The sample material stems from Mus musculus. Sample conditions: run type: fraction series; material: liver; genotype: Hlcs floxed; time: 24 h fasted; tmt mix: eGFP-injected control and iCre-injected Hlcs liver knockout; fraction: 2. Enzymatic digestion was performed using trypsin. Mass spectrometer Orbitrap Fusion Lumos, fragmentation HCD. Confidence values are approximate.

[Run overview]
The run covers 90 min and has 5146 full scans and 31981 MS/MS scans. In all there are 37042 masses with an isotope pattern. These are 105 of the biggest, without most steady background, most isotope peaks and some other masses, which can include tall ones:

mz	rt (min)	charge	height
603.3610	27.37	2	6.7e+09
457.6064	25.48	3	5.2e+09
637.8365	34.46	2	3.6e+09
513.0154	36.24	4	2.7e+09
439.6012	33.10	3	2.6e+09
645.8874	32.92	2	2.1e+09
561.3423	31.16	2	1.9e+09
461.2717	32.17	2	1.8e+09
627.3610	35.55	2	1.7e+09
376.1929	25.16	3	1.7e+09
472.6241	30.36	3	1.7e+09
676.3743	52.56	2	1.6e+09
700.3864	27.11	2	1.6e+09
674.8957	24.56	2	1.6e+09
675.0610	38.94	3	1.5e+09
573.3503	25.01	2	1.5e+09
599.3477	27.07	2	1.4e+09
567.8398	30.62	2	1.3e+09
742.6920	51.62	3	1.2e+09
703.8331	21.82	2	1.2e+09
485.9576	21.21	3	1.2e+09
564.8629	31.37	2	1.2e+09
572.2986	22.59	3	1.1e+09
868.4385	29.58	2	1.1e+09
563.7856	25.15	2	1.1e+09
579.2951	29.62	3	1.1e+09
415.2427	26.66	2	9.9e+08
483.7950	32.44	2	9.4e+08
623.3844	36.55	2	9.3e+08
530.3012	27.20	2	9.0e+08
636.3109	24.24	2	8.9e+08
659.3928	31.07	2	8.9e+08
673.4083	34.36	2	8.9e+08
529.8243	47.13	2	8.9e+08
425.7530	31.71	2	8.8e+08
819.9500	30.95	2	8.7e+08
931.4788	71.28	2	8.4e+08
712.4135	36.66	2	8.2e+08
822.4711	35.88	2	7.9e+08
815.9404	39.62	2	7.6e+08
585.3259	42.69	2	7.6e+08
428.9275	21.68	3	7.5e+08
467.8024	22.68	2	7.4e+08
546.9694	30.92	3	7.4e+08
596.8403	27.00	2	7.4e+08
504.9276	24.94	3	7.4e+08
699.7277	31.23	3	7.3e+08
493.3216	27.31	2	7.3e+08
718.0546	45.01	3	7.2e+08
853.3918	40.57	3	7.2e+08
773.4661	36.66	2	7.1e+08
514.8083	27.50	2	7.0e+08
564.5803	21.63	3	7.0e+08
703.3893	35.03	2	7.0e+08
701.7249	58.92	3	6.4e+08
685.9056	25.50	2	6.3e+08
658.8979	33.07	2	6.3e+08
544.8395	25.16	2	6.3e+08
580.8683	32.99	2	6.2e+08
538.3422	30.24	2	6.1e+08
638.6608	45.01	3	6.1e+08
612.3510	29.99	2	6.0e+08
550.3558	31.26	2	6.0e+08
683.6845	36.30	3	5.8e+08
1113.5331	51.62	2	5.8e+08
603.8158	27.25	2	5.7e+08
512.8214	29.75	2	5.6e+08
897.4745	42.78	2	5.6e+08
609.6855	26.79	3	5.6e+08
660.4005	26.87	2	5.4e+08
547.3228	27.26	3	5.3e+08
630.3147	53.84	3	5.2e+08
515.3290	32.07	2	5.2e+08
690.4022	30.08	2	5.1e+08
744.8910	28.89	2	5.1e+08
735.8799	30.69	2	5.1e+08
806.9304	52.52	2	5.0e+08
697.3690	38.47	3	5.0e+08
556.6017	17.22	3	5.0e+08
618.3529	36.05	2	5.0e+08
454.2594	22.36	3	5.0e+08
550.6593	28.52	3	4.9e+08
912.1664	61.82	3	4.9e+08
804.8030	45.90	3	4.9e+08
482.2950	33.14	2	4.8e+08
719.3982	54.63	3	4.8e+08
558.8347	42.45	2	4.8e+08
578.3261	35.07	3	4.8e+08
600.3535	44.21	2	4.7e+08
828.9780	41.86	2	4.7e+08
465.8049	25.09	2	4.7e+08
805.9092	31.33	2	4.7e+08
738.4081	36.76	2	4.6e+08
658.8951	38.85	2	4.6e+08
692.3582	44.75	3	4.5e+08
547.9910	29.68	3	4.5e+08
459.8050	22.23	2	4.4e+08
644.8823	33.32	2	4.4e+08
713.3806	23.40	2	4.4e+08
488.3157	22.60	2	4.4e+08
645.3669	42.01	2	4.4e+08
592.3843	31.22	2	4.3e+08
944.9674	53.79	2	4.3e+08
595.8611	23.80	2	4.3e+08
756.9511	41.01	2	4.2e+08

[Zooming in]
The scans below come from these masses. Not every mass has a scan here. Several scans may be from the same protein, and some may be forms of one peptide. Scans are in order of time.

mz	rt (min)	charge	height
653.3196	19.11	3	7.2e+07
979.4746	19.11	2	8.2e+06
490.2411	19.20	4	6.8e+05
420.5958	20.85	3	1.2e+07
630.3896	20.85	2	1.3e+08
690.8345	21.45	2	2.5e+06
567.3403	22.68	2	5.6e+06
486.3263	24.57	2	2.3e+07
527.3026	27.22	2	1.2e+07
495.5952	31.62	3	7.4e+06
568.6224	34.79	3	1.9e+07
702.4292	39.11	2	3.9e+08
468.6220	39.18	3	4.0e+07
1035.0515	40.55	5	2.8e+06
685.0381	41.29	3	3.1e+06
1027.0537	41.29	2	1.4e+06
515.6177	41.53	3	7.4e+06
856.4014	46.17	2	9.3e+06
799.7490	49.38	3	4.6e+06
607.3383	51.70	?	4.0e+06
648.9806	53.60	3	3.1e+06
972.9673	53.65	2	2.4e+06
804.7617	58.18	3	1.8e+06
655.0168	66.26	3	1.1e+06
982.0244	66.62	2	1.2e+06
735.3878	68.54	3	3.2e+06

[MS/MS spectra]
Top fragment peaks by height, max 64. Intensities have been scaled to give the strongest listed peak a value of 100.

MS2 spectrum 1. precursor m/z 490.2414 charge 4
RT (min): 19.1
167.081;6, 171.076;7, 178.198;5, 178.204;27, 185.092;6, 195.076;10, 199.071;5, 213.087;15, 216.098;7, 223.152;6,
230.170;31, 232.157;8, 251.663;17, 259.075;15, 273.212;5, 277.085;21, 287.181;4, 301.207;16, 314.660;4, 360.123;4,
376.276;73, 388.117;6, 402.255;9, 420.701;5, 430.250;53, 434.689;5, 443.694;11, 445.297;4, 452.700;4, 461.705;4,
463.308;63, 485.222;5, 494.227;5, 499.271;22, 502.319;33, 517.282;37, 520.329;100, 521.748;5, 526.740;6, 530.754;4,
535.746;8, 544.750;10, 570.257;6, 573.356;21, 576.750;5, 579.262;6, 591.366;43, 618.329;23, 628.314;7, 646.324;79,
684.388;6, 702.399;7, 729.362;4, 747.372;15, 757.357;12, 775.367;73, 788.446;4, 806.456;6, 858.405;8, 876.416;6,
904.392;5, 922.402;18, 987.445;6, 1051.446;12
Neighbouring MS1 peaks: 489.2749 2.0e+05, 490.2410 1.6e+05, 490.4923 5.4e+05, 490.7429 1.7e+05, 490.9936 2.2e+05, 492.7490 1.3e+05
ID: [TMT6plex]-AESEEM[Oxidation]ETSQAGSK[TMT6plex]
Confidence: 99%
Lower-ranked matches: none close
From: Heat shock 70 kDa protein 4 (Hspa4, Q61316)
Assigned peaks:
  520.329 y_3
  646.324 b_4
  376.276 y_1
  775.367 b_5
  463.308 y_2
  430.250 b_2
  591.366 y_4
  517.282 b_3
  502.319 y_3-H2O
  230.170 cleaved tag
  618.329 a_4
  499.271 b_3-H2O
  277.085 EM[Oxidation] internal
  573.356 y_4-H2O
  922.402 b_6
  251.663 y_3-H2O++
  301.207 b_1
  259.075 EM[Oxidation]-H2O internal
  747.372 a_5
  757.357 b_5-H2O
  1051.446 b_7
  402.255 a_2
  858.405 b_6-CH4SO
  232.157 y_2++
  628.314 b_4-H2O
  702.399 y_5-NH3
  216.098 SQ internal
  987.445 b_7-CH4SO
  223.152 y_2-H2O++
  806.456 y_6
  273.212 a_1
  904.392 b_6-H2O
  287.181 y_4-H2O++
  445.297 y_2-H2O
  788.446 y_6-H2O

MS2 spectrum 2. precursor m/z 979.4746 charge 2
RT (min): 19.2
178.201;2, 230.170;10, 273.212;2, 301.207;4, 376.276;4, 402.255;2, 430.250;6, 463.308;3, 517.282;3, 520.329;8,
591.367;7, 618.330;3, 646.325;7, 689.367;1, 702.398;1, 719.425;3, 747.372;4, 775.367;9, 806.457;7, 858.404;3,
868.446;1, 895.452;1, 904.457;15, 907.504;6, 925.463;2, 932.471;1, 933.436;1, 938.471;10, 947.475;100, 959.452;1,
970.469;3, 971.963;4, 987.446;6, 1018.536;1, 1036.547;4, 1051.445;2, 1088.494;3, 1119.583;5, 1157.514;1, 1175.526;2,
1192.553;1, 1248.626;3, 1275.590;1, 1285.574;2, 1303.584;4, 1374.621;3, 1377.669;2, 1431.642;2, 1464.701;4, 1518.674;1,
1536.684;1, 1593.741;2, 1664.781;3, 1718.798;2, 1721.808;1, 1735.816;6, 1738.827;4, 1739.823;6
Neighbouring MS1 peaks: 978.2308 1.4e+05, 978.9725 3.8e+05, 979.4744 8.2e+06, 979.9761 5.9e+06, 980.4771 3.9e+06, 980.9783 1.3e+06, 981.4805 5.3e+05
The same neutral mass as scan 1, in a different charge state and at about the same time. Shared peaks include scan 1's b_4, b_5, b_7, y_1, y_2, y_3, y_4 and y_6.
ID: [TMT6plex]-AESEEM[Oxidation]ETSQAGSK[TMT6plex]
Confidence: 99%
Lower-ranked matches: none close
From: Heat shock 70 kDa protein 4 (Hspa4, Q61316)
Assigned peaks:
  947.475 parent-CH4SO++
  230.170 cleaved tag
  775.367 b_5
  520.329 y_3
  806.457 y_6
  646.325 b_4
  591.367 y_4
  430.250 b_2
  907.504 y_7
  987.446 b_7-CH4SO
  1119.583 y_9-CH4SO
  747.372 a_5
  376.276 y_1
  1464.701 y_12-CH4SO
  301.207 b_1
  1036.547 y_8
  1303.584 b_10-CH4SO
  1374.621 b_11-CH4SO
  719.425 y_5
  1248.626 y_10-CH4SO
  858.404 b_6-CH4SO
  618.330 a_4
  1088.494 b_8-CH4SO
  970.469 parent-H2O++
  517.282 b_3
  463.308 y_2
  1593.741 y_13-CH4SO
  273.212 a_1
  1175.526 b_9-CH4SO
  402.255 a_2
  1377.669 y_11-CH4SO
  1431.642 b_12-CH4SO
  1051.445 b_7
  1518.674 b_13-CH4SO
  702.398 y_5-NH3
  1018.536 y_8-H2O

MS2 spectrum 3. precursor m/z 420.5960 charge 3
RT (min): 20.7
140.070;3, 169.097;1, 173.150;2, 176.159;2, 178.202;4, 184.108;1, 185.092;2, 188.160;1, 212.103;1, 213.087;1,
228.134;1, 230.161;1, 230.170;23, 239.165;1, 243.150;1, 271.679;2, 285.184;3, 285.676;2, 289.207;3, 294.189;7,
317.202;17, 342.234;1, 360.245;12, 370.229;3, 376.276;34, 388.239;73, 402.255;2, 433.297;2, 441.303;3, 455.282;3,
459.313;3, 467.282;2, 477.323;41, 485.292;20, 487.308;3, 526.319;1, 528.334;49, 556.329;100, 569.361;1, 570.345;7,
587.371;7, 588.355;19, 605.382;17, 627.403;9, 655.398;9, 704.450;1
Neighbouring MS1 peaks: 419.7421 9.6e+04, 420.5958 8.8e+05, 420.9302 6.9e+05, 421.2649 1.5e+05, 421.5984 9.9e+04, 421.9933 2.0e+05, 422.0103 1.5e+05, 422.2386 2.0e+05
ID: [TMT6plex]-GTIGPAGTK[TMT6plex]
Confidence: 90%
Lower-ranked matches: none close
From: Otolin-1 (Otol1, Q4ZJM7)
Assigned peaks:
  388.239 b_2
  477.323 y_2
  376.276 y_1
  230.170 cleaved tag
  588.355 y_4-NH3
  605.382 y_4
  360.245 a_2
  655.398 b_5
  627.403 a_5
  587.371 y_4-H2O
  294.189 y_4-H2O++
  370.229 b_2-H2O
  459.313 y_2-H2O
  239.165 y_2++
  230.161 y_2-H2O++
  169.097 PA internal

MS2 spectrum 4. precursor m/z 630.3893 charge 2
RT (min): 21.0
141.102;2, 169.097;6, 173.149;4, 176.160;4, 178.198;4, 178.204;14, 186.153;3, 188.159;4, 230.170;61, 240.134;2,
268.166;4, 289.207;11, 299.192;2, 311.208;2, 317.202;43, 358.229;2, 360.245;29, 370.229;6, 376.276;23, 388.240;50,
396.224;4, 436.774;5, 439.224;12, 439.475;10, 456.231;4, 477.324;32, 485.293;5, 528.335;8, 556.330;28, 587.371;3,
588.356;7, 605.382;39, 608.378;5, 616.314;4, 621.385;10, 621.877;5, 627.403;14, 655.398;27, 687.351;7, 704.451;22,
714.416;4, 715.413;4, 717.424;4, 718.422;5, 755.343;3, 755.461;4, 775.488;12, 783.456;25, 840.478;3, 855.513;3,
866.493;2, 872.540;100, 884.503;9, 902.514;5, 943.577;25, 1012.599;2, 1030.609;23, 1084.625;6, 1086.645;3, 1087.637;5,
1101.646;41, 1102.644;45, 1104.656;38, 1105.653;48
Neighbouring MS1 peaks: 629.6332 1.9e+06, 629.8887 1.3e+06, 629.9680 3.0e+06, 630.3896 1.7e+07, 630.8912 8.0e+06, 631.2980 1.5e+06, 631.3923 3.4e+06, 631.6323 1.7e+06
Same neutral mass as scan 3, in a different charge state and at about the same time. Recurring here: that scan's b_2, b_5, y_1, y_2 and y_4.
ID: [TMT6plex]-GTIGPAGTK[TMT6plex]
Confidence: 85%
Lower-ranked matches: none close
From: Otolin-1 (Otol1, Q4ZJM7)
Assigned peaks:
  872.540 y_7
  230.170 cleaved tag
  388.240 b_2
  605.382 y_4
  477.324 y_2
  360.245 a_2
  655.398 b_5
  783.456 b_7
  376.276 y_1
  627.403 a_5
  621.385 parent-H2O++
  884.503 b_8
  588.356 y_4-NH3
  370.229 b_2-H2O
  621.877 parent-NH3++
  436.774 y_7++
  755.461 a_7
  268.166 IGP internal
  587.371 y_4-H2O
  855.513 y_7-NH3
  866.493 b_8-H2O

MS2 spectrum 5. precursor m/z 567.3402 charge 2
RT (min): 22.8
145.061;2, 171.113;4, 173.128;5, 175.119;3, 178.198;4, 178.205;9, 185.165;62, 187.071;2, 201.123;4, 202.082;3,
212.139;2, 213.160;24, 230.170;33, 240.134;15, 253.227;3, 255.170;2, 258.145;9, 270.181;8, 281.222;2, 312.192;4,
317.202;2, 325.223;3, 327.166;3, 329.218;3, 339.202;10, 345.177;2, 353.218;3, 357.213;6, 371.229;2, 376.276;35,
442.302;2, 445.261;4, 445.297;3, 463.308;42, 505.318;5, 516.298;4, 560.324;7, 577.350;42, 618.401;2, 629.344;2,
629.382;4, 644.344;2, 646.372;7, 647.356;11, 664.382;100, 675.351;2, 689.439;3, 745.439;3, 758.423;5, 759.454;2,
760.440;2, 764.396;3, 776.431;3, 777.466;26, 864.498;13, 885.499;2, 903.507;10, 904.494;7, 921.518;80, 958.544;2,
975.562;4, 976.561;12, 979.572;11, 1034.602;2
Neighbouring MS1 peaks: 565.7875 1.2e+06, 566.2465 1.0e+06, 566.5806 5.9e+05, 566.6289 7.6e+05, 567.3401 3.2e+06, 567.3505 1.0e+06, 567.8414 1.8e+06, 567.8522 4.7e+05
ID: VIGSLSNSK[TMT6plex]
Confidence: 99%
Lower-ranked matches: none close
From: Endothelin-converting enzyme 1 (Ece1, Q4PZA2)
Assigned peaks:
  664.382 y_4
  921.518 y_7
  185.165 a_2
  577.350 y_3
  463.308 y_2
  376.276 y_1
  230.170 cleaved tag
  777.466 y_5
  213.160 b_2
  240.134 IGS-H2O internal
  864.498 y_6
  647.356 y_4-NH3
  903.507 y_7-H2O
  339.202 b_4-H2O
  258.145 IGS internal
  270.181 b_3
  560.324 y_3-NH3
  904.494 y_7-NH3
  646.372 y_4-H2O
  357.213 b_4
  173.128 SL-CO internal
  171.113 IG internal
  201.123 SL internal
  202.082 SN internal
  445.297 y_2-H2O
  329.218 a_4
  760.440 y_5-NH3
  145.061 GS internal
  759.454 y_5-H2O
  371.229 IGSL internal
  1034.602 y_8
  345.177 GSLS internal

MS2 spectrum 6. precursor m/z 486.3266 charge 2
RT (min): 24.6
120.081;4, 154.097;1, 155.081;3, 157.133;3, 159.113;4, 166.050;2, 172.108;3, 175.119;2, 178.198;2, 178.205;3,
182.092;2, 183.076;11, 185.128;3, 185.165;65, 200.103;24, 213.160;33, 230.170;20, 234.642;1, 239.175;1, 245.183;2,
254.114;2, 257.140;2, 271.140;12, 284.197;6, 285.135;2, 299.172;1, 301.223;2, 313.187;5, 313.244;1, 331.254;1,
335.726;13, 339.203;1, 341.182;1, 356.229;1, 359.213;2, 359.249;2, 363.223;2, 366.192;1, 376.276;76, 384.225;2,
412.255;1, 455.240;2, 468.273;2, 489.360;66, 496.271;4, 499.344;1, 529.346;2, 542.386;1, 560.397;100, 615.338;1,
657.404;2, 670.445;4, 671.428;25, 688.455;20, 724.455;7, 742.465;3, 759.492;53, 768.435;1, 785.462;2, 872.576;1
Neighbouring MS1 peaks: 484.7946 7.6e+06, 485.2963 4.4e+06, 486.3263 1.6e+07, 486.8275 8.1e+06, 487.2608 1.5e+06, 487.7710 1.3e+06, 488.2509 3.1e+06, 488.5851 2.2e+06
ID: VIAQALK[TMT6plex]
Confidence: 99%
Lower-ranked matches: none close
From: 2-hydroxyacyl-CoA lyase 1 (Hacl1, Q9QXE0)
Assigned peaks:
  560.397 y_3
  376.276 y_1
  489.360 y_2
  185.165 a_2
  759.492 y_5
  213.160 b_2
  671.428 y_4-NH3
  200.103 AQ internal
  688.455 y_4
  230.170 cleaved tag
  271.140 AQA internal
  284.197 b_3
  313.187 IAQ internal
  670.445 y_4-H2O
  172.108 AQ-CO internal
  185.128 IA internal
  157.133 IA-CO internal
  742.465 y_5-NH3
  384.225 IAQA internal
  359.249 y_1-NH3
  412.255 b_4
  542.386 y_3-H2O
  872.576 y_6

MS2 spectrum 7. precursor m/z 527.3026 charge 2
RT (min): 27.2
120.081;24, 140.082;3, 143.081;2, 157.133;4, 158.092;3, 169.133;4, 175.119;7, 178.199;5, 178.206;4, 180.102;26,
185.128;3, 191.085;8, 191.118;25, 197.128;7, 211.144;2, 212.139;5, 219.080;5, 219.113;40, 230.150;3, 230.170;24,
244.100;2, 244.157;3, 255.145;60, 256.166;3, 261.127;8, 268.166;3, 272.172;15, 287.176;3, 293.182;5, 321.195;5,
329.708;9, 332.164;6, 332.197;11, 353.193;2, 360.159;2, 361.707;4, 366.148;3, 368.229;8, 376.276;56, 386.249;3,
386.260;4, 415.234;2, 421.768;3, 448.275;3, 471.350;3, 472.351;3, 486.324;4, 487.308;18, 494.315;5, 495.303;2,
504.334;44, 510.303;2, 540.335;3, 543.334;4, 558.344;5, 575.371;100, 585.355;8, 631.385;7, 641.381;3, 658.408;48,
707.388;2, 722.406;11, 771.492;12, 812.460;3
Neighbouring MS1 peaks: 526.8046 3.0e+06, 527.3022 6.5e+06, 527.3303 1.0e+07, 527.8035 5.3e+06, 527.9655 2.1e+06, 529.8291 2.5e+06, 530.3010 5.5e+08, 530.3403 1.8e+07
ID: FALM[Oxidation]AQK[TMT6plex]
Confidence: 99%
Lower-ranked matches: none close
From: Complex I assembly factor ACAD9, mitochondrial (Acad9, Q8JZN5)
Assigned peaks:
  575.371 y_3
  376.276 y_1
  658.408 y_4-CH4SO
  504.334 y_2
  219.113 b_2
  191.118 a_2
  230.170 cleaved tag
  120.081 Imm-F
  487.308 y_2-NH3
  771.492 y_5-CH4SO
  722.406 y_4
  332.197 b_3
  329.708 y_4-CH4SO++
  191.085 M[Oxidation]A-CO internal
  261.127 LM[Oxidation] internal
  332.164 ALM[Oxidation] internal
  219.080 M[Oxidation]A internal
  558.344 y_3-NH3
  361.707 y_4++
  157.133 AL-CO internal
  486.324 y_2-H2O
  185.128 AL internal
  495.303 parent-CH4SO++
  353.193 y_4-NH3++
  415.234 b_4-CH4SO

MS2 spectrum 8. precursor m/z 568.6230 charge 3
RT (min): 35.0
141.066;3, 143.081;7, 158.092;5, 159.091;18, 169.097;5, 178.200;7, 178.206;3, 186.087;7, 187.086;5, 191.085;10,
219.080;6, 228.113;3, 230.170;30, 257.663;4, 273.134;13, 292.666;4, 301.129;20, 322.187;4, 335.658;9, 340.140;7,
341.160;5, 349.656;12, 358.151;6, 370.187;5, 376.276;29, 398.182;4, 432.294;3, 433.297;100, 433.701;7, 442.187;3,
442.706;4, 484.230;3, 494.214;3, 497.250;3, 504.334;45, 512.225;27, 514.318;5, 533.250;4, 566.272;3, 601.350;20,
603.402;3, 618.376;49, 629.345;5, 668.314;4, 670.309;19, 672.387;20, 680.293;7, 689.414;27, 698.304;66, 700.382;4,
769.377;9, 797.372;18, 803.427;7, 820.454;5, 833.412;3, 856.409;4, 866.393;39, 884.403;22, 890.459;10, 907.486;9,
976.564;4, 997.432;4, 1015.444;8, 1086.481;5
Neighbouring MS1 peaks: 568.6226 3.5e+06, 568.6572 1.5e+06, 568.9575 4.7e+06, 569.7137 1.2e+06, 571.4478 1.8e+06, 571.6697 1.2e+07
ID: HYGPGWVSMANAGK[TMT6plex]
Confidence: 99%
Lower-ranked matches: none close
From: Peptidyl-prolyl cis-trans isomerase B (Ppib, P24369)
Assigned peaks:
  433.297 y_2
  698.304 b_6
  618.376 y_4
  504.334 y_3
  866.393 b_8-H2O
  230.170 cleaved tag
  376.276 y_1
  512.225 b_5
  689.414 y_5
  884.403 b_8
  601.350 y_4-NH3
  301.129 b_2
  672.387 y_5-NH3
  670.309 a_6
  159.091 Imm-W
  797.372 b_7
  273.134 a_2
  349.656 b_6++
  890.459 y_7-NH3
  191.085 SM-CO internal
  769.377 a_7
  907.486 y_7
  1015.444 b_9
  186.087 AN internal
  340.140 b_3-H2O
  680.293 b_6-H2O
  433.701 b_8-H2O++
  803.427 y_6-NH3
  219.080 SM internal
  358.151 b_3
  158.092 AN-CO internal
  1086.481 b_10
  820.454 y_6
  341.160 PGW internal
  398.182 GPGW internal
  856.409 a_8
  442.706 b_8++
  997.432 b_9-H2O
  484.230 a_5
  494.214 b_5-H2O

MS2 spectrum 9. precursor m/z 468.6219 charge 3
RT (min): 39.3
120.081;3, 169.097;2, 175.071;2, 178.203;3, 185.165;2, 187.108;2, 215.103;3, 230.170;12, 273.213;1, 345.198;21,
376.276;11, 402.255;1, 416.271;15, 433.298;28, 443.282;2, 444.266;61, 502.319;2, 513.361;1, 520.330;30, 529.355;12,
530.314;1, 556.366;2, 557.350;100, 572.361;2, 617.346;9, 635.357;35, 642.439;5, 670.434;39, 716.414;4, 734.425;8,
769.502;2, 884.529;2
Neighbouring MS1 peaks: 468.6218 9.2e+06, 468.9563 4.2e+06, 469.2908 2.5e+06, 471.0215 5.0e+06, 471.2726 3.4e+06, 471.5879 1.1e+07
ID: [TMT6plex]-DVIIVDSGK[TMT6plex]
Confidence: 99%
Lower-ranked matches: none close
From: Peptidyl-prolyl cis-trans isomerase B (Ppib, P24369)
Assigned peaks:
  557.350 b_3
  444.266 b_2
  670.434 b_4
  635.357 y_4
  520.330 y_3
  433.298 y_2
  345.198 b_1
  416.271 a_2
  529.355 a_3
  230.170 cleaved tag
  376.276 y_1
  617.346 y_4-H2O
  734.425 y_5
  642.439 a_4
  716.414 y_5-H2O
  215.103 VD internal
  884.529 b_6
  502.319 y_3-H2O
  187.108 VD-CO internal
  769.502 b_5

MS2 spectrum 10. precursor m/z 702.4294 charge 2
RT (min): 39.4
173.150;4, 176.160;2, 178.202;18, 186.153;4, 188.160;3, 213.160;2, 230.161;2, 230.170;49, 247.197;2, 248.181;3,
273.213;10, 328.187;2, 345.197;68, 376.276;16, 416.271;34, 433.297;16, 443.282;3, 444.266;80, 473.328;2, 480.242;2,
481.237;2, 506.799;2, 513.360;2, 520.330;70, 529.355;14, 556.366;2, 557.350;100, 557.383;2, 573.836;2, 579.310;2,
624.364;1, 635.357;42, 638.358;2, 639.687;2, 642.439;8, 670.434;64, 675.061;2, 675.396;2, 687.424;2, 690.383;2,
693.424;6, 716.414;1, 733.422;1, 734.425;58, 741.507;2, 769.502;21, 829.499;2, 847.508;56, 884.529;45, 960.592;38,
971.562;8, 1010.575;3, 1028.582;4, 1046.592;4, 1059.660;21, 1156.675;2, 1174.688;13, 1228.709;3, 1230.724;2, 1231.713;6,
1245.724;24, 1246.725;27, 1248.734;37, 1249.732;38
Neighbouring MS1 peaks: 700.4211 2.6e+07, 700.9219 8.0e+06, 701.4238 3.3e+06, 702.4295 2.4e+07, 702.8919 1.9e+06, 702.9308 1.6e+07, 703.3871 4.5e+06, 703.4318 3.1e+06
Same neutral mass as scan 9, at another charge and at about the same time. Shared peaks include that scan's b_4, b_5, b_6, y_1, y_2, y_3, y_4 and y_5.
ID: [TMT6plex]-DVIIVDSGK[TMT6plex]
Confidence: 99%
Lower-ranked matches: none close
From: Peptidyl-prolyl cis-trans isomerase B (Ppib, P24369)
Assigned peaks:
  557.350 b_3
  444.266 b_2
  520.330 y_3
  345.197 b_1
  670.434 b_4
  734.425 y_5
  847.508 y_6
  230.170 cleaved tag
  884.529 b_6
  635.357 y_4
  960.592 y_7
  416.271 a_2
  1059.660 y_8
  769.502 b_5
  376.276 y_1
  433.297 y_2
  529.355 a_3
  971.562 b_7
  642.439 a_4
  693.424 parent-H2O++
  1028.582 b_8
  1010.575 b_8-H2O
  741.507 a_5
  829.499 y_6-H2O
  328.187 IVD internal
  213.160 VI internal
  716.414 y_5-H2O

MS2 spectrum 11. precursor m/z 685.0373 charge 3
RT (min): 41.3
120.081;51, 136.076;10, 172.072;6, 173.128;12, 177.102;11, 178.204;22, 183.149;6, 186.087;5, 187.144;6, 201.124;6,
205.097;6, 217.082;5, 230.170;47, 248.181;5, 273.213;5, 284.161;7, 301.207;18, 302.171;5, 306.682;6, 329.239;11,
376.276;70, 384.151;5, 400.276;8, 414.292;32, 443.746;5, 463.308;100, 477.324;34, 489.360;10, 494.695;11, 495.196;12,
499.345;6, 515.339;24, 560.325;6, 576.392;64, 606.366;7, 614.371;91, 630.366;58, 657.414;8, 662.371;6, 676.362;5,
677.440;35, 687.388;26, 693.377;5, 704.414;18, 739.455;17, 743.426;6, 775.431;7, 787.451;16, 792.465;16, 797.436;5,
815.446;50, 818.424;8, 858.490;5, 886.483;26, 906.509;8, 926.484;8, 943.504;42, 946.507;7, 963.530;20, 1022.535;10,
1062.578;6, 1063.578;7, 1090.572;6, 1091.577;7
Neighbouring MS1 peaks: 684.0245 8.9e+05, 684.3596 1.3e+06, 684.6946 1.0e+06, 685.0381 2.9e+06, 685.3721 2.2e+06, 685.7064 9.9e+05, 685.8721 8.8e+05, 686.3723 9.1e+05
ID: [TMT6plex]-AITDGQAGFGNDTLSK[TMT6plex]
Confidence: 99%
Lower-ranked matches: none close
From: YTH domain-containing family protein 3 (Ythdf3, Q8BYK6)
Assigned peaks:
  463.308 y_2
  376.276 y_1
  576.392 y_3
  630.366 b_4
  120.081 Imm-F
  815.446 b_6
  230.170 cleaved tag
  943.504 b_8
  677.440 y_4
  414.292 b_2
  886.483 b_7
  687.388 b_5
  515.339 b_3
  963.530 y_7
  301.207 b_1
  787.451 a_6
  792.465 y_5
  173.128 LS-CO internal
  177.102 GF-CO internal
  926.484 b_8-NH3
  906.509 y_6
  284.161 TLS-H2O internal
  946.507 y_7-NH3
  1063.578 a_9 13C
  1091.577 b_9 13C
  172.072 GN internal
  201.124 LS internal
  1090.572 b_9
  1062.578 a_9
  205.097 GF internal
  186.087 GQ internal
  858.490 a_7
  217.082 TD internal
  273.213 a_1
  302.171 TLS internal
  797.436 b_6-H2O

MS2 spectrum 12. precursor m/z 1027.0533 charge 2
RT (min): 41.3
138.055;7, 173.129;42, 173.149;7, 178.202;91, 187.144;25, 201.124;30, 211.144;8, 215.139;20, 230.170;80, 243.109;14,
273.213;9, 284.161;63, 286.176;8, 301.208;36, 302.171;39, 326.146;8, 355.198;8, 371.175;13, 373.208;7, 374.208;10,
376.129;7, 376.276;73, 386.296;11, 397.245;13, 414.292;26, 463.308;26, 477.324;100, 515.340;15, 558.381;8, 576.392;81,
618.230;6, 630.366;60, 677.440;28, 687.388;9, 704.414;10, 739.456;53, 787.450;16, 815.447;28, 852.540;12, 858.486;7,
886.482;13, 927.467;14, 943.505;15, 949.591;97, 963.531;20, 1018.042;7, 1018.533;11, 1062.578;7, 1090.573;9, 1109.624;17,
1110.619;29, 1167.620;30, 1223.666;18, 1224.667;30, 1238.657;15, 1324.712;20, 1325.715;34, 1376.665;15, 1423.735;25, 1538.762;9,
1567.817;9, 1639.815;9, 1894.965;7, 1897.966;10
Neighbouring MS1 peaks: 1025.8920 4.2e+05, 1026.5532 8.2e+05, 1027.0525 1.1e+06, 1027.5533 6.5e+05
Same neutral mass as scan 11, in a different charge state and at about the same time. Shared peaks include scan 11's b_7, b_8, b_9, y_1, y_2, y_3, y_4 and y_7.
ID: [TMT6plex]-AITDGQAGFGNDTLSK[TMT6plex]
Confidence: 99%
Lower-ranked matches: none close
From: YTH domain-containing family protein 3 (Ythdf3, Q8BYK6)
Assigned peaks:
  576.392 y_3
  230.170 cleaved tag
  376.276 y_1
  284.161 TLS-H2O internal
  630.366 b_4
  302.171 TLS internal
  301.208 b_1
  1167.620 y_9
  677.440 y_4
  815.447 b_6
  414.292 b_2
  463.308 y_2
  1423.735 y_12
  963.531 y_7
  787.450 a_6
  1238.657 y_10
  1376.665 b_12
  943.505 b_8
  515.340 b_3
  886.482 b_7
  1018.533 parent-NH3++
  386.296 a_2
  687.388 b_5
  273.213 a_1
  1538.762 y_13
  1090.573 b_9
  1639.815 y_14
  558.381 y_3-H2O
  858.486 a_7
  1018.042 parent-H2O++
  1062.578 a_9

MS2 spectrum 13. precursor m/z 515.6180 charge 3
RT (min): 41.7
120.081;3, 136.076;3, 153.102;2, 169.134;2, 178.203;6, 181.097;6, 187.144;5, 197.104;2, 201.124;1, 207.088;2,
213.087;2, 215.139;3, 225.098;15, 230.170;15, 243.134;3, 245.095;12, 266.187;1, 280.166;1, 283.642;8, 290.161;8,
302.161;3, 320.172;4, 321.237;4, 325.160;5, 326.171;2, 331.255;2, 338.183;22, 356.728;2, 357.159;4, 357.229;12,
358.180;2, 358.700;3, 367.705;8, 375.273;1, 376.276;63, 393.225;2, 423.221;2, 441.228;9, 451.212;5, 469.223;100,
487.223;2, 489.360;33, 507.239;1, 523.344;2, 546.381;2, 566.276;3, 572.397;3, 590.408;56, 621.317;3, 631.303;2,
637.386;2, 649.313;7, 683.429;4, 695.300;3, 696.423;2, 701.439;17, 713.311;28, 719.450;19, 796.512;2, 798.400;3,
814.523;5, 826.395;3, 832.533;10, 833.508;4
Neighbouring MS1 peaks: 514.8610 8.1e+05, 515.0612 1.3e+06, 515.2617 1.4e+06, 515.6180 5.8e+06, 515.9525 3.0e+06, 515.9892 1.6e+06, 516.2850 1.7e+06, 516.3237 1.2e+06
ID: HSLMPM[Oxidation]LETLK[TMT6plex]
Confidence: 99%
Lower-ranked matches: none close
From: Apolipoprotein A-I (Apoa1, Q00623)
Assigned peaks:
  469.223 b_4
  376.276 y_1
  590.408 y_3
  489.360 y_2
  713.311 b_6
  338.183 b_3
  719.450 y_4
  701.439 y_4-H2O
  230.170 cleaved tag
  225.098 b_2
  245.095 PM[Oxidation] internal
  832.533 y_5
  441.228 a_4
  283.642 b_5++
  649.313 b_6-CH4SO
  451.212 b_4-H2O
  814.523 y_5-H2O
  187.144 TL-CO internal
  357.159 b_6++
  320.172 b_3-H2O
  826.395 b_7
  243.134 LE internal
  695.300 b_6-H2O
  566.276 b_5
  215.139 TL internal
  572.397 y_3-H2O
  798.400 a_7
  358.180 PM[Oxidation]L internal
  487.223 PM[Oxidation]LE internal
  207.088 b_2-H2O
  197.104 a_2
  201.124 SL internal

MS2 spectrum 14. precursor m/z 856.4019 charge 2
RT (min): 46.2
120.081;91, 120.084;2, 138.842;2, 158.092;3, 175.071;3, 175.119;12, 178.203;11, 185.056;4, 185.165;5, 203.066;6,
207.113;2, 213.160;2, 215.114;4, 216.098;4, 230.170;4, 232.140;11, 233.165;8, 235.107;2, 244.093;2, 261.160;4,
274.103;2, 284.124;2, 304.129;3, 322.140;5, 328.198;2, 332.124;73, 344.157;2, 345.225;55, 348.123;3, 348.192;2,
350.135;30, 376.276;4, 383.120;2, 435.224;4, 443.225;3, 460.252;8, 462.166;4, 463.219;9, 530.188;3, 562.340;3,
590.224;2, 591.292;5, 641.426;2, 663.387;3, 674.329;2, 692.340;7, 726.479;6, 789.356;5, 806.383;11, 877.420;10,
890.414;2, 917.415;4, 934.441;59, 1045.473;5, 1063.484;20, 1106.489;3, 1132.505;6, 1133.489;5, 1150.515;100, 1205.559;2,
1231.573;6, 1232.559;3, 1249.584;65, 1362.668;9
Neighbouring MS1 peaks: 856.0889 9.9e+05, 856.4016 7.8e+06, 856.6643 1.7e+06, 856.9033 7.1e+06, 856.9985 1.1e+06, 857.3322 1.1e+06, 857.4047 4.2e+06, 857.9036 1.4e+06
ID: DSFIVSEGANTMDIGR
Confidence: 99%
Lower-ranked matches: none close
From: 2-hydroxyacyl-CoA lyase 1 (Hacl1, Q9QXE0)
Assigned peaks:
  1150.515 y_11
  120.081 Imm-F
  332.124 b_3-H2O
  1249.584 y_12
  934.441 y_9
  345.225 y_3
  350.135 b_3
  1063.484 y_10
  175.119 y_1
  232.140 y_2
  806.383 y_7
  877.420 y_8
  1362.668 y_13
  463.219 b_4
  233.165 FI-CO internal
  460.252 y_4
  692.340 y_6
  203.066 b_2
  1132.505 y_11-H2O
  1231.573 y_12-H2O
  1133.489 y_11-NH3
  1045.473 y_10-H2O
  591.292 y_5
  185.165 IV-CO internal
  322.140 a_3
  789.356 y_7-NH3
  435.224 a_4
  917.415 y_9-NH3
  215.114 y_2-NH3
  185.056 b_2-H2O
  462.166 NTMD internal
  261.160 FI internal
  216.098 NT internal
  158.092 y_1-NH3
  1232.559 y_12-NH3
  348.123 TMD internal
  175.071 a_2
  443.225 y_4-NH3
  207.113 SF-CO internal
  235.107 SF internal
  274.103 SEG internal
  344.157 GANT internal
  328.198 y_3-NH3
  213.160 IV internal
  348.192 SFI internal
  674.329 y_6-H2O

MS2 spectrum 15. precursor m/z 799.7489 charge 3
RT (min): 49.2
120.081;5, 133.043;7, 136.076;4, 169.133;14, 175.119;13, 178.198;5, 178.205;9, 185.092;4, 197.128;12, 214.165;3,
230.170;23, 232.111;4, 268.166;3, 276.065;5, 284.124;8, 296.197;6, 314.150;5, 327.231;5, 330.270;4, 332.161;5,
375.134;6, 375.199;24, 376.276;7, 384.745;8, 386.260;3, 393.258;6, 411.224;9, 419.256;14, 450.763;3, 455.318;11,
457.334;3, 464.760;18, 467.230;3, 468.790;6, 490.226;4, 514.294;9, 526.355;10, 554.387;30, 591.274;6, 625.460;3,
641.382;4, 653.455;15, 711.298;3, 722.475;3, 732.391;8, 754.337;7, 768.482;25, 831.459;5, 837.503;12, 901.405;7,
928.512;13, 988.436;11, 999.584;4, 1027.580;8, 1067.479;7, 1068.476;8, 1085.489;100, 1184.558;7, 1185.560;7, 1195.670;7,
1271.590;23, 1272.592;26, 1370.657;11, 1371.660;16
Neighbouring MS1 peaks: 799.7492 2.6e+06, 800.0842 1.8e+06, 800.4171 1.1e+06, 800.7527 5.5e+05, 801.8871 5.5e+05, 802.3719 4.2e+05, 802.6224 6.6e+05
ID: K[TMT6plex]PVVDC[Carbamidomethyl]VVSVPSFYTDAER
Confidence: 98%
Lower-ranked matches: none close
From: Heat shock 70 kDa protein 4 (Hspa4, Q61316)
Assigned peaks:
  1085.489 y_9
  554.387 b_3
  1272.592 y_11 13C
  768.482 b_5
  375.199 y_3
  230.170 cleaved tag
  1271.590 y_11
  464.760 b_6++
  1371.660 y_12 13C
  653.455 b_4
  169.133 PV-CO internal
  175.119 y_1
  928.512 b_6
  197.128 PV internal
  1370.657 y_12
  988.436 y_8
  455.318 b_2
  411.224 PVVD internal
  514.294 b_7++
  1068.476 y_9-H2O 13C
  384.745 b_5++
  1027.580 b_7
  754.337 y_6
  1185.560 y_10 13C
  901.405 y_7
  1184.558 y_10
  1067.479 y_9-H2O
  133.043 Imm-C(cam)
  1195.670 b_9-H2O
  591.274 y_5
  296.197 PVV internal
  375.134 VDC[Carbamidomethyl] internal
  276.065 DC[Carbamidomethyl] internal
  120.081 Imm-F
  314.150 PSF-H2O internal
  327.231 b_4++
  332.161 PSF internal
  185.092 PS internal
  999.584 a_7
  136.076 Imm-Y
  490.226 y_4
  330.270 a_1
  625.460 a_4
  711.298 PSFYTD internal

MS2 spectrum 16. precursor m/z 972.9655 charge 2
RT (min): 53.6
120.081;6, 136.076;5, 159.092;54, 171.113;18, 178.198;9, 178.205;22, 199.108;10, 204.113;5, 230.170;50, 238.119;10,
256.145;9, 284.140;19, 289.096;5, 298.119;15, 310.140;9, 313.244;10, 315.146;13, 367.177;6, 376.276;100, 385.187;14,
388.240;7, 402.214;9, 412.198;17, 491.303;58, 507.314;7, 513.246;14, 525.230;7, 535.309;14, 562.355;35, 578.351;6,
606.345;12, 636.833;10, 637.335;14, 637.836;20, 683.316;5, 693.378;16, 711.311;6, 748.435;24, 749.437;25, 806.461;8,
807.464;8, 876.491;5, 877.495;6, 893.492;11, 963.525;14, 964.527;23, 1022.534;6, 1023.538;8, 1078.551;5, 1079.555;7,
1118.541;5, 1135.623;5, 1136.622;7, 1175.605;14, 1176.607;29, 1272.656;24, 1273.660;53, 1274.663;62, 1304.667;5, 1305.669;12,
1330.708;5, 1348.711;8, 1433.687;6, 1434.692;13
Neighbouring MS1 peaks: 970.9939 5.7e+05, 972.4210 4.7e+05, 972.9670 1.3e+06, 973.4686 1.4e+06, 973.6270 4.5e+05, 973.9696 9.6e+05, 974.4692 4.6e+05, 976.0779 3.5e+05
ID: TPWQC[Carbamidomethyl]PPDSQWWK[TMT6plex]
Confidence: 99%
Lower-ranked matches: none close
From: 2-hydroxyacyl-CoA lyase 1 (Hacl1, Q9QXE0)
Assigned peaks:
  376.276 y_1
  159.092 Imm-W
  230.170 cleaved tag
  562.355 y_2
  1272.656 y_8
  748.435 y_3
  637.836 y_8++ 13C2
  171.113 a_2
  412.198 PWQ internal
  385.187 b_3
  513.246 b_4
  1175.605 y_7
  963.525 y_5
  637.335 y_8++ 13C
  636.833 y_8++
  199.108 b_2
  310.140 PPD internal
  525.230 PPDSQ internal
  367.177 b_3-H2O
  711.311 PPDSQW internal
  1078.551 y_6
  876.491 y_4

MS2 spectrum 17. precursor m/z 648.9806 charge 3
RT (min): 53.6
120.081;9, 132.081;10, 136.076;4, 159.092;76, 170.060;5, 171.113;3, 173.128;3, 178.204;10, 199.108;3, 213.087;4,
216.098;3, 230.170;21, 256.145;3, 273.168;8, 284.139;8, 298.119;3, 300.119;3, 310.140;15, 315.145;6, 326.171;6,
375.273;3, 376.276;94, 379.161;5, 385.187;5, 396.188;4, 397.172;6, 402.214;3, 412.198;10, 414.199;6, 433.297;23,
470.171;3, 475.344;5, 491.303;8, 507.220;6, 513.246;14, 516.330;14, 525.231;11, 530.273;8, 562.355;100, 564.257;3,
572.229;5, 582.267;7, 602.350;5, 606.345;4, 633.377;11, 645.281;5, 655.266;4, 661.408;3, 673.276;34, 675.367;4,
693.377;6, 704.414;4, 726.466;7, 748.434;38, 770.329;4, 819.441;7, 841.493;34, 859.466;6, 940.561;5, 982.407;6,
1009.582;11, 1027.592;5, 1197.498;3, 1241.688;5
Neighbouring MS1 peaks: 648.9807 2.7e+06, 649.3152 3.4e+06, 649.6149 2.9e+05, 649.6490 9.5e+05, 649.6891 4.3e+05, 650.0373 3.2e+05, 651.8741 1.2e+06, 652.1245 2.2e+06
The same neutral mass as scan 16, in a different charge state and at about the same time. The peaks in common include scan 16's b_2, b_3, b_4, y_1, y_2 and y_3.
ID: TPWQC[Carbamidomethyl]PPDSQWWK[TMT6plex]
Confidence: 99%
Lower-ranked matches: none close
From: 2-hydroxyacyl-CoA lyase 1 (Hacl1, Q9QXE0)
Assigned peaks:
  562.355 y_2
  376.276 y_1
  159.092 Imm-W
  748.434 y_3
  673.276 b_5
  230.170 cleaved tag
  310.140 PPD internal
  513.246 b_4
  525.231 PPDSQ internal
  412.198 PWQ internal
  284.139 PW internal
  273.168 y_2-NH3++
  397.172 PPDS internal
  859.466 y_4-NH3
  982.407 b_8
  315.145 WQ internal
  645.281 a_5
  385.187 b_3
  572.229 PWQC[Carbamidomethyl] internal
  770.329 b_6
  213.087 PD internal
  655.266 b_5-H2O
  171.113 a_2
  470.171 C[Carbamidomethyl]PPD internal
  199.108 b_2
  300.119 PDS internal
  216.098 SQ internal
  256.145 PW-CO internal
  1197.498 b_10

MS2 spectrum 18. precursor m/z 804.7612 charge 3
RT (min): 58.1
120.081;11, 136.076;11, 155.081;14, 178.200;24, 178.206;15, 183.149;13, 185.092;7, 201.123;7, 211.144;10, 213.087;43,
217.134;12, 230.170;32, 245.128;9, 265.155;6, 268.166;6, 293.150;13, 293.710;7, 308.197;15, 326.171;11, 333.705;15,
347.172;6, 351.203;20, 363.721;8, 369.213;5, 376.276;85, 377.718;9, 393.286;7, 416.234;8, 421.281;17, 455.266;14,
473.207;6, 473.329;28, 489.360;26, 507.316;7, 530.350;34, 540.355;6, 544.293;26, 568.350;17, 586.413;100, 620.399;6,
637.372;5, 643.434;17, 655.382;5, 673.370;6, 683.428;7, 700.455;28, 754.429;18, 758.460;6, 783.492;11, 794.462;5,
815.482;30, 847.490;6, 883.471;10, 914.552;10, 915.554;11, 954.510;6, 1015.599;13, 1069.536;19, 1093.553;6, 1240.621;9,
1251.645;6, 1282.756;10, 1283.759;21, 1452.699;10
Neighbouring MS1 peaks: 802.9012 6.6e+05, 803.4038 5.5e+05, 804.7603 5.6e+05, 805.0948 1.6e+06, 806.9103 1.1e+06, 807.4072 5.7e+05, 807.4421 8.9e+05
ID: FPPLISINENDPDLM[Oxidation]NPIK[TMT6plex]
Confidence: 99%
Lower-ranked matches: none close
From: NADH-ubiquinone oxidoreductase chain 5 (Mtnd5, P03921)
Assigned peaks:
  586.413 y_3
  376.276 y_1
  230.170 cleaved tag
  700.455 y_4
  489.360 y_2
  421.281 PPLI internal
  568.350 b_5
  308.197 PPL internal
  455.266 b_4
  217.134 a_2
  326.171 PDL internal
  783.492 y_5-CH4SO
  120.081 Imm-F
  1452.699 b_13
  245.128 b_2
  1240.621 b_11
  683.428 y_4-NH3
  293.710 y_3++
  540.355 a_5
  473.207 PDLM[Oxidation] internal
  847.490 y_5
  637.372 b_6-H2O
  655.382 b_6

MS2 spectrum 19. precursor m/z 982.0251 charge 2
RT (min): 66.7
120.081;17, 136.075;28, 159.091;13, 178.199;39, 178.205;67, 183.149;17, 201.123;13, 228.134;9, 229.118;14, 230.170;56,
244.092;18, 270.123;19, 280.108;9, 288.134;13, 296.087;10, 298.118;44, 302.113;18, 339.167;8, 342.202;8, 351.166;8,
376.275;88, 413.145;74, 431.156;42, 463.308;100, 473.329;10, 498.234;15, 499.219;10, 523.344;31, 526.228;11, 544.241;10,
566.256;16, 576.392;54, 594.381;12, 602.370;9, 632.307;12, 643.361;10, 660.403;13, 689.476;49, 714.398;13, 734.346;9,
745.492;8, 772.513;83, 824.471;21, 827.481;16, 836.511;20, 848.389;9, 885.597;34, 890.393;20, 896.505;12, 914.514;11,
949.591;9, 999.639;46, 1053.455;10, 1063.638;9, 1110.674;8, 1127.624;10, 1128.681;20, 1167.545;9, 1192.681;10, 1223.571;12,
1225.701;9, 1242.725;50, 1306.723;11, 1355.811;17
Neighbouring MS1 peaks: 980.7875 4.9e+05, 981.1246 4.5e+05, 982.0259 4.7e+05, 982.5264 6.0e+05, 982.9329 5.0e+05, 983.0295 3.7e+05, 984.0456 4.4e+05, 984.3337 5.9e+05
ID: EWDLLNENIM[Oxidation]LLSK[TMT6plex]
Confidence: 99%
Lower-ranked matches: none close
From: 26S proteasome non-ATPase regulatory subunit 12 (Psmd12, Q9D8W5)
Assigned peaks:
  463.308 y_2
  376.275 y_1
  772.513 y_5-CH4SO
  413.145 b_3-H2O
  230.170 cleaved tag
  576.392 y_3
  1242.725 y_9-CH4SO
  689.476 y_4
  999.639 y_7-CH4SO
  298.118 b_2-H2O
  431.156 b_3
  885.597 y_6-CH4SO
  824.471 y_12++
  836.511 y_5
  1128.681 y_8-CH4SO
  1355.811 y_10-CH4SO
  288.134 a_2
  159.091 Imm-W
  526.228 b_4-H2O
  1306.723 y_9
  544.241 b_4
  1192.681 y_8
  949.591 y_6
  1063.638 y_7
  342.202 DLL internal

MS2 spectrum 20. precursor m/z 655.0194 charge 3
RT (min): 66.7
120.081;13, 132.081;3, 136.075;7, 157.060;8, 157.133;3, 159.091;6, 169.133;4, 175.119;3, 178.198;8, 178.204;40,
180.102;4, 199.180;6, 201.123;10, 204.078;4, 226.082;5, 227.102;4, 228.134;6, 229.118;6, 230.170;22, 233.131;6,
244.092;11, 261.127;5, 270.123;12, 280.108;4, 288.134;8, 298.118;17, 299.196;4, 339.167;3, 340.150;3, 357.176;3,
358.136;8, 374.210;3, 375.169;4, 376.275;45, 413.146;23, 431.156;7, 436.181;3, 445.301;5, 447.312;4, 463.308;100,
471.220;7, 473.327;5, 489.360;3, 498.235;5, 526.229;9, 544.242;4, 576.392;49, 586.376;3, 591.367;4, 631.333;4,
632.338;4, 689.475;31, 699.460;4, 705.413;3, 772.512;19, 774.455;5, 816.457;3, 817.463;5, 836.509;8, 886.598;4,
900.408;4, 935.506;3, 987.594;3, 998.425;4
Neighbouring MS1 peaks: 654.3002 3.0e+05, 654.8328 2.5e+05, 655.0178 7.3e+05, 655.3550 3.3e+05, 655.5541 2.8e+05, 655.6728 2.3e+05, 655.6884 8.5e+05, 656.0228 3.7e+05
The same neutral mass as scan 19, in a different charge state and at about the same time. Recurring here: that scan's b_3, b_4, y_1, y_2, y_3, y_4 and y_5.
ID: EWDLLNENIM[Oxidation]LLSK[TMT6plex]
Confidence: 99%
Lower-ranked matches: none close
From: 26S proteasome non-ATPase regulatory subunit 12 (Psmd12, Q9D8W5)
Assigned peaks:
  463.308 y_2
  576.392 y_3
  376.275 y_1
  689.475 y_4
  413.146 b_3-H2O
  230.170 cleaved tag
  772.512 y_5-CH4SO
  298.118 b_2-H2O
  244.092 NE internal
  201.123 LS internal
  526.229 b_4-H2O
  288.134 a_2
  836.509 y_5
  358.136 NEN internal
  471.220 LNEN internal
  431.156 b_3
  233.131 IM[Oxidation]-CO internal
  229.118 DL internal
  228.134 LN internal
  159.091 Imm-W
  226.082 NE-H2O internal
  445.301 y_2-H2O
  261.127 IM[Oxidation] internal
  544.242 b_4
  900.408 b_7
  375.169 NIM[Oxidation] internal
  357.176 LNE internal
  339.167 LNE-H2O internal
  374.210 IM[Oxidation]L internal

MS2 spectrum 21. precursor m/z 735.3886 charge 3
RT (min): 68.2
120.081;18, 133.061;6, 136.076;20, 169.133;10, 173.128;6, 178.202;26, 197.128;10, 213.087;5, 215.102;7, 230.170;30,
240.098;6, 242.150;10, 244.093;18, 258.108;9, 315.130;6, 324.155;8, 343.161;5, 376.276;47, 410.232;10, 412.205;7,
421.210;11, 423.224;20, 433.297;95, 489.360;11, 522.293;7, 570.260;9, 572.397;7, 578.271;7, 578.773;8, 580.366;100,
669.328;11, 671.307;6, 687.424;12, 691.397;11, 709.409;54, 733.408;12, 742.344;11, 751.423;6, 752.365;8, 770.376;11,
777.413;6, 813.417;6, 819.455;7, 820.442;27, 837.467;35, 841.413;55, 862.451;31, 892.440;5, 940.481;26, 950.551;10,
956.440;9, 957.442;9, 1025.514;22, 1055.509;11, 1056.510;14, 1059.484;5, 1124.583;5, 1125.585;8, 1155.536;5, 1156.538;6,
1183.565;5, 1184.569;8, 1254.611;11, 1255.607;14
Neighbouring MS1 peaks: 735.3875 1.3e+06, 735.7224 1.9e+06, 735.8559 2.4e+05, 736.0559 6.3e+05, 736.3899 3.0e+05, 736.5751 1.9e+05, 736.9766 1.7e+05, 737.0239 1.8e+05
ID: [TMT6plex]-QFIDEYVETVDM[Oxidation]LK[TMT6plex]
Confidence: 99%
Lower-ranked matches: none close
From: Phosphoinositide 3-kinase adapter protein 1 (Pik3ap1, Q9EQ32)
Assigned peaks:
  376.276 y_1
  862.451 b_5
  230.170 cleaved tag
  1025.514 b_6
  136.076 Imm-Y
  120.081 Imm-F
  687.424 y_4-CH4SO
  733.408 b_4
  489.360 y_2
  572.397 y_3-CH4SO
  751.423 y_4
  1124.583 b_7

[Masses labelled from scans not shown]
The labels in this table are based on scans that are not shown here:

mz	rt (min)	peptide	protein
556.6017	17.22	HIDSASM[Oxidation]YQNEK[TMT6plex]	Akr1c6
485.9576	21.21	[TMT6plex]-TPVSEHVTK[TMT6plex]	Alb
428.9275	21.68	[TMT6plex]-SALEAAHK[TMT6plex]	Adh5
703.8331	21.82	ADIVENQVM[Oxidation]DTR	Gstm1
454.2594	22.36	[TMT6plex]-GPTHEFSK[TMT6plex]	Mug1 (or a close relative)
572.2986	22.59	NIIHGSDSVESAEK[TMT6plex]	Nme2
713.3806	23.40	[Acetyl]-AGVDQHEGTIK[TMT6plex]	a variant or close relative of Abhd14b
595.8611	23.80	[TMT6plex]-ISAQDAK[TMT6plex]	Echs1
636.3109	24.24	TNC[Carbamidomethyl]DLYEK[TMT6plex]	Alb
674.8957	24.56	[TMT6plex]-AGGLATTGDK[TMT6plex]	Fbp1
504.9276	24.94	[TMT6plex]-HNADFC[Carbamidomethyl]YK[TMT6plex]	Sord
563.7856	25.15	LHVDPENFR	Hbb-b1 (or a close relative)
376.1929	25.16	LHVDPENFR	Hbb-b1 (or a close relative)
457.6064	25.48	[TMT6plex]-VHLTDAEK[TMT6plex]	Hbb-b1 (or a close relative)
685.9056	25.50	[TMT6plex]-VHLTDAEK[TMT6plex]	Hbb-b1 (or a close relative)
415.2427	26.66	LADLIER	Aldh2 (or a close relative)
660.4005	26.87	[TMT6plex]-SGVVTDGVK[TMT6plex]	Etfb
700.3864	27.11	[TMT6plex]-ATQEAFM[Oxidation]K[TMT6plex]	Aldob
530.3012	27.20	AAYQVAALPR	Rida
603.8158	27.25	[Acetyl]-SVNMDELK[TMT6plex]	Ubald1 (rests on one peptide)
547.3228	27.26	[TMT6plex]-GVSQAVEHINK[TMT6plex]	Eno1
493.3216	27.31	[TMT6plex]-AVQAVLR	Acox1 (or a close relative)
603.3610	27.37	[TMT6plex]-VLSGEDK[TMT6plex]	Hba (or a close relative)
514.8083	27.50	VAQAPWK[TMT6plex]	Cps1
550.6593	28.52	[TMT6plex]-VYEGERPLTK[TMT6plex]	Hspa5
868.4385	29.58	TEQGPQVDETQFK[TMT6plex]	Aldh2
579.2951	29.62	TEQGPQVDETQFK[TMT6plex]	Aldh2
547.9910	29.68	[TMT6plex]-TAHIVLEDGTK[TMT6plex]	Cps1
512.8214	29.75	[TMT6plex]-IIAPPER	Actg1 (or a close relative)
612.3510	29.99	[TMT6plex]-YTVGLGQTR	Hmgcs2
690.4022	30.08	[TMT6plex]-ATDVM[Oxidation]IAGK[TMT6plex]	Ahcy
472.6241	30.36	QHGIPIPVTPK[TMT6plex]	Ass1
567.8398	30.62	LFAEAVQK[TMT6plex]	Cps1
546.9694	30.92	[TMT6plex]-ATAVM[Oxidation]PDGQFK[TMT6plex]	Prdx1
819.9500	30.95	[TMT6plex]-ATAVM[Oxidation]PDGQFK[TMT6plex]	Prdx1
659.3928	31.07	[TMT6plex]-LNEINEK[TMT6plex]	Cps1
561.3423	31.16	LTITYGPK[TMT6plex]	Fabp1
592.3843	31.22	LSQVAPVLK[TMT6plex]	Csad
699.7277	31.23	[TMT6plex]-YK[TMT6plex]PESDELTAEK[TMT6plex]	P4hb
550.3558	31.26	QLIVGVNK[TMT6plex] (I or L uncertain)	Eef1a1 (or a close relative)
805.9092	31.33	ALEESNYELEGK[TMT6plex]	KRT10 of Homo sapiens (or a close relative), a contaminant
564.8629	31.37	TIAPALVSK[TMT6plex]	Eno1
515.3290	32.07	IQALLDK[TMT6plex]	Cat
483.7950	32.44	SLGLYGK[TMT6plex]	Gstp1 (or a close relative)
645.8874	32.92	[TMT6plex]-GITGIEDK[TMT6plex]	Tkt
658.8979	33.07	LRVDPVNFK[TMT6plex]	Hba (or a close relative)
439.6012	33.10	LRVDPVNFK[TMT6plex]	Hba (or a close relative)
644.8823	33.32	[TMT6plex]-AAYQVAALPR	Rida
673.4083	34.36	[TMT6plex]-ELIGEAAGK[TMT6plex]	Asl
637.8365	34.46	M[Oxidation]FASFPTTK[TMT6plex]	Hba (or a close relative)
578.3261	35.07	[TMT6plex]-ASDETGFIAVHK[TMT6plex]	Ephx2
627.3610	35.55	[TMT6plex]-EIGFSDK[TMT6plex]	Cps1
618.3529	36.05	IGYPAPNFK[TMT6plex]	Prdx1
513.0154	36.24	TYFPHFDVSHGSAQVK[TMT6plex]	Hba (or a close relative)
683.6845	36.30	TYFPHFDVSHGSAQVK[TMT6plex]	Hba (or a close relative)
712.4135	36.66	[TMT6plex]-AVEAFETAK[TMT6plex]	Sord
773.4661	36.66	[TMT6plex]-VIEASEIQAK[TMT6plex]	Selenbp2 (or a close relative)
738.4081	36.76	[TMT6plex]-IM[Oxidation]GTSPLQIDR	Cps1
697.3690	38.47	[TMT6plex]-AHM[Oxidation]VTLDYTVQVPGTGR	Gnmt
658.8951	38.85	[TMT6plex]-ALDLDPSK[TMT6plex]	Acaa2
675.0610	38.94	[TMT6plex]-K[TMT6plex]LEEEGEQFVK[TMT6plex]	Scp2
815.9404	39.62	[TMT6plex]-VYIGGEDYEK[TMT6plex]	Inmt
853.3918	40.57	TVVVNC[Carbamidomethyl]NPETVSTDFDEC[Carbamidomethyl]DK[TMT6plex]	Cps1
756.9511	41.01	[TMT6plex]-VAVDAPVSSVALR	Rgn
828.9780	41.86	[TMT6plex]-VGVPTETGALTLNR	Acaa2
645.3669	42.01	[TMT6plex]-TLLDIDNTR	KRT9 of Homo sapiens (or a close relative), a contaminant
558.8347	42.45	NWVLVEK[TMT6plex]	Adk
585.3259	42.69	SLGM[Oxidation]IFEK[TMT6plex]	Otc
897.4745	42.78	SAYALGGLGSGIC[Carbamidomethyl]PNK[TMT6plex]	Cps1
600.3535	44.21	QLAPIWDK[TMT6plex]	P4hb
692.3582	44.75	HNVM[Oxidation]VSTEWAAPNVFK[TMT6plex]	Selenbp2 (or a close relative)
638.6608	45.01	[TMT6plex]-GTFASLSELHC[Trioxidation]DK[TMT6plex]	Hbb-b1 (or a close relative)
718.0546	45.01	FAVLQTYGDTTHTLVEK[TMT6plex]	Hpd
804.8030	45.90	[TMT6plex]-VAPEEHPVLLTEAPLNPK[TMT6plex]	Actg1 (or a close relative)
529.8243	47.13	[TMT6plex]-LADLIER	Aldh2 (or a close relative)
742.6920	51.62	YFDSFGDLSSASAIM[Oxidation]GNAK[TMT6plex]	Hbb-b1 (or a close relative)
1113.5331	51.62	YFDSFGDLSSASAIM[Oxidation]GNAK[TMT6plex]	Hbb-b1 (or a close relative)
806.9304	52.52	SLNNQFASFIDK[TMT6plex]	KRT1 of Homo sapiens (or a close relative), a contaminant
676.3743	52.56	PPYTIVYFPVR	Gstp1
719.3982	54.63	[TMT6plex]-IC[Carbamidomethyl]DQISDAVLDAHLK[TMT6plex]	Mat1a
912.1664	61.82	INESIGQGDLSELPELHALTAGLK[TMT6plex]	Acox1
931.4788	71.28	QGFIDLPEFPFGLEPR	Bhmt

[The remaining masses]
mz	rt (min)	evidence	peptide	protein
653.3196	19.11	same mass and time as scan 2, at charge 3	[TMT6plex]-AESEEM[Oxidation]ETSQAGSK[TMT6plex]	Hspa4
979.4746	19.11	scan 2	[TMT6plex]-AESEEM[Oxidation]ETSQAGSK[TMT6plex]	Hspa4
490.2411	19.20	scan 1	[TMT6plex]-AESEEM[Oxidation]ETSQAGSK[TMT6plex]	Hspa4
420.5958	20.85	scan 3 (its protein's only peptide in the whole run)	[TMT6plex]-GTIGPAGTK[TMT6plex]	Otol1 (rests on one peptide)
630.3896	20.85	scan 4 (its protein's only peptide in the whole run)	[TMT6plex]-GTIGPAGTK[TMT6plex]	Otol1 (rests on one peptide)
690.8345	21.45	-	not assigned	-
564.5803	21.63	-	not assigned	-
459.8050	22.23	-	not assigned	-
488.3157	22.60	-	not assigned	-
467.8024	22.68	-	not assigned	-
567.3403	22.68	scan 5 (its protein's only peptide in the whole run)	VIGSLSNSK[TMT6plex]	Ece1 (rests on one peptide)
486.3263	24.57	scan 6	VIAQALK[TMT6plex]	Hacl1
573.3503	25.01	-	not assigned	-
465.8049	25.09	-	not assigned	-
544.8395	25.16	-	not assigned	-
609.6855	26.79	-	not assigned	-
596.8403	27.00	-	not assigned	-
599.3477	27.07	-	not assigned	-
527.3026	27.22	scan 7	FALM[Oxidation]AQK[TMT6plex]	Acad9
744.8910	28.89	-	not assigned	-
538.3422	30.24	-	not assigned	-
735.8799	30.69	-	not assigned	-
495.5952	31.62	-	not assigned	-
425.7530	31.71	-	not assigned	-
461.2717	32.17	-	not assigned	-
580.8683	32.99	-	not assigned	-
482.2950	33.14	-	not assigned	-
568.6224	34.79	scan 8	HYGPGWVSMANAGK[TMT6plex]	Ppib
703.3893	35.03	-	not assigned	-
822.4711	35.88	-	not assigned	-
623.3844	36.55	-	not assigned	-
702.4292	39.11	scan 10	[TMT6plex]-DVIIVDSGK[TMT6plex]	Ppib
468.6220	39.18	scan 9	[TMT6plex]-DVIIVDSGK[TMT6plex]	Ppib
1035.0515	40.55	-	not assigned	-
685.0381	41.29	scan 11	[TMT6plex]-AITDGQAGFGNDTLSK[TMT6plex]	Ythdf3
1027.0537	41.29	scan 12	[TMT6plex]-AITDGQAGFGNDTLSK[TMT6plex]	Ythdf3
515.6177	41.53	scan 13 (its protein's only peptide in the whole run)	HSLMPM[Oxidation]LETLK[TMT6plex]	Apoa1 (rests on one peptide)
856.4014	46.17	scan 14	DSFIVSEGANTMDIGR	Hacl1
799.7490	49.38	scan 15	K[TMT6plex]PVVDC[Carbamidomethyl]VVSVPSFYTDAER	Hspa4
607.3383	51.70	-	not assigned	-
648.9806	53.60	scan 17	TPWQC[Carbamidomethyl]PPDSQWWK[TMT6plex]	Hacl1
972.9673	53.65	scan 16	TPWQC[Carbamidomethyl]PPDSQWWK[TMT6plex]	Hacl1
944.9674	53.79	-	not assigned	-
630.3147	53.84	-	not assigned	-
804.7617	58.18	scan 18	FPPLISINENDPDLM[Oxidation]NPIK[TMT6plex]	Mtnd5
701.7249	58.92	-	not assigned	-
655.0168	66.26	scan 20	EWDLLNENIM[Oxidation]LLSK[TMT6plex]	Psmd12
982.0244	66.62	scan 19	EWDLLNENIM[Oxidation]LLSK[TMT6plex]	Psmd12
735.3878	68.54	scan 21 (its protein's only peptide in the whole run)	[TMT6plex]-QFIDEYVETVDM[Oxidation]LK[TMT6plex]	Pik3ap1 (rests on one peptide)

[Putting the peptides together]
- Scans 1, 2 and 15: 2 peptides of Heat shock 70 kDa protein 4 (Hspa4, Q61316). These scans cover residues 135-153 and 546-559 of its 841 residues.
- Scans 6, 14, 16 and 17: 3 peptides of 2-hydroxyacyl-CoA lyase 1 (Hacl1, Q9QXE0). These scans cover residues 22-28, 342-354 and 394-409 of its 581 residues.
- Scans 8, 9 and 10: 2 peptides of Peptidyl-prolyl cis-trans isomerase B (Ppib, P24369). These scans cover residues 132-145 and 196-204 of its 216 residues.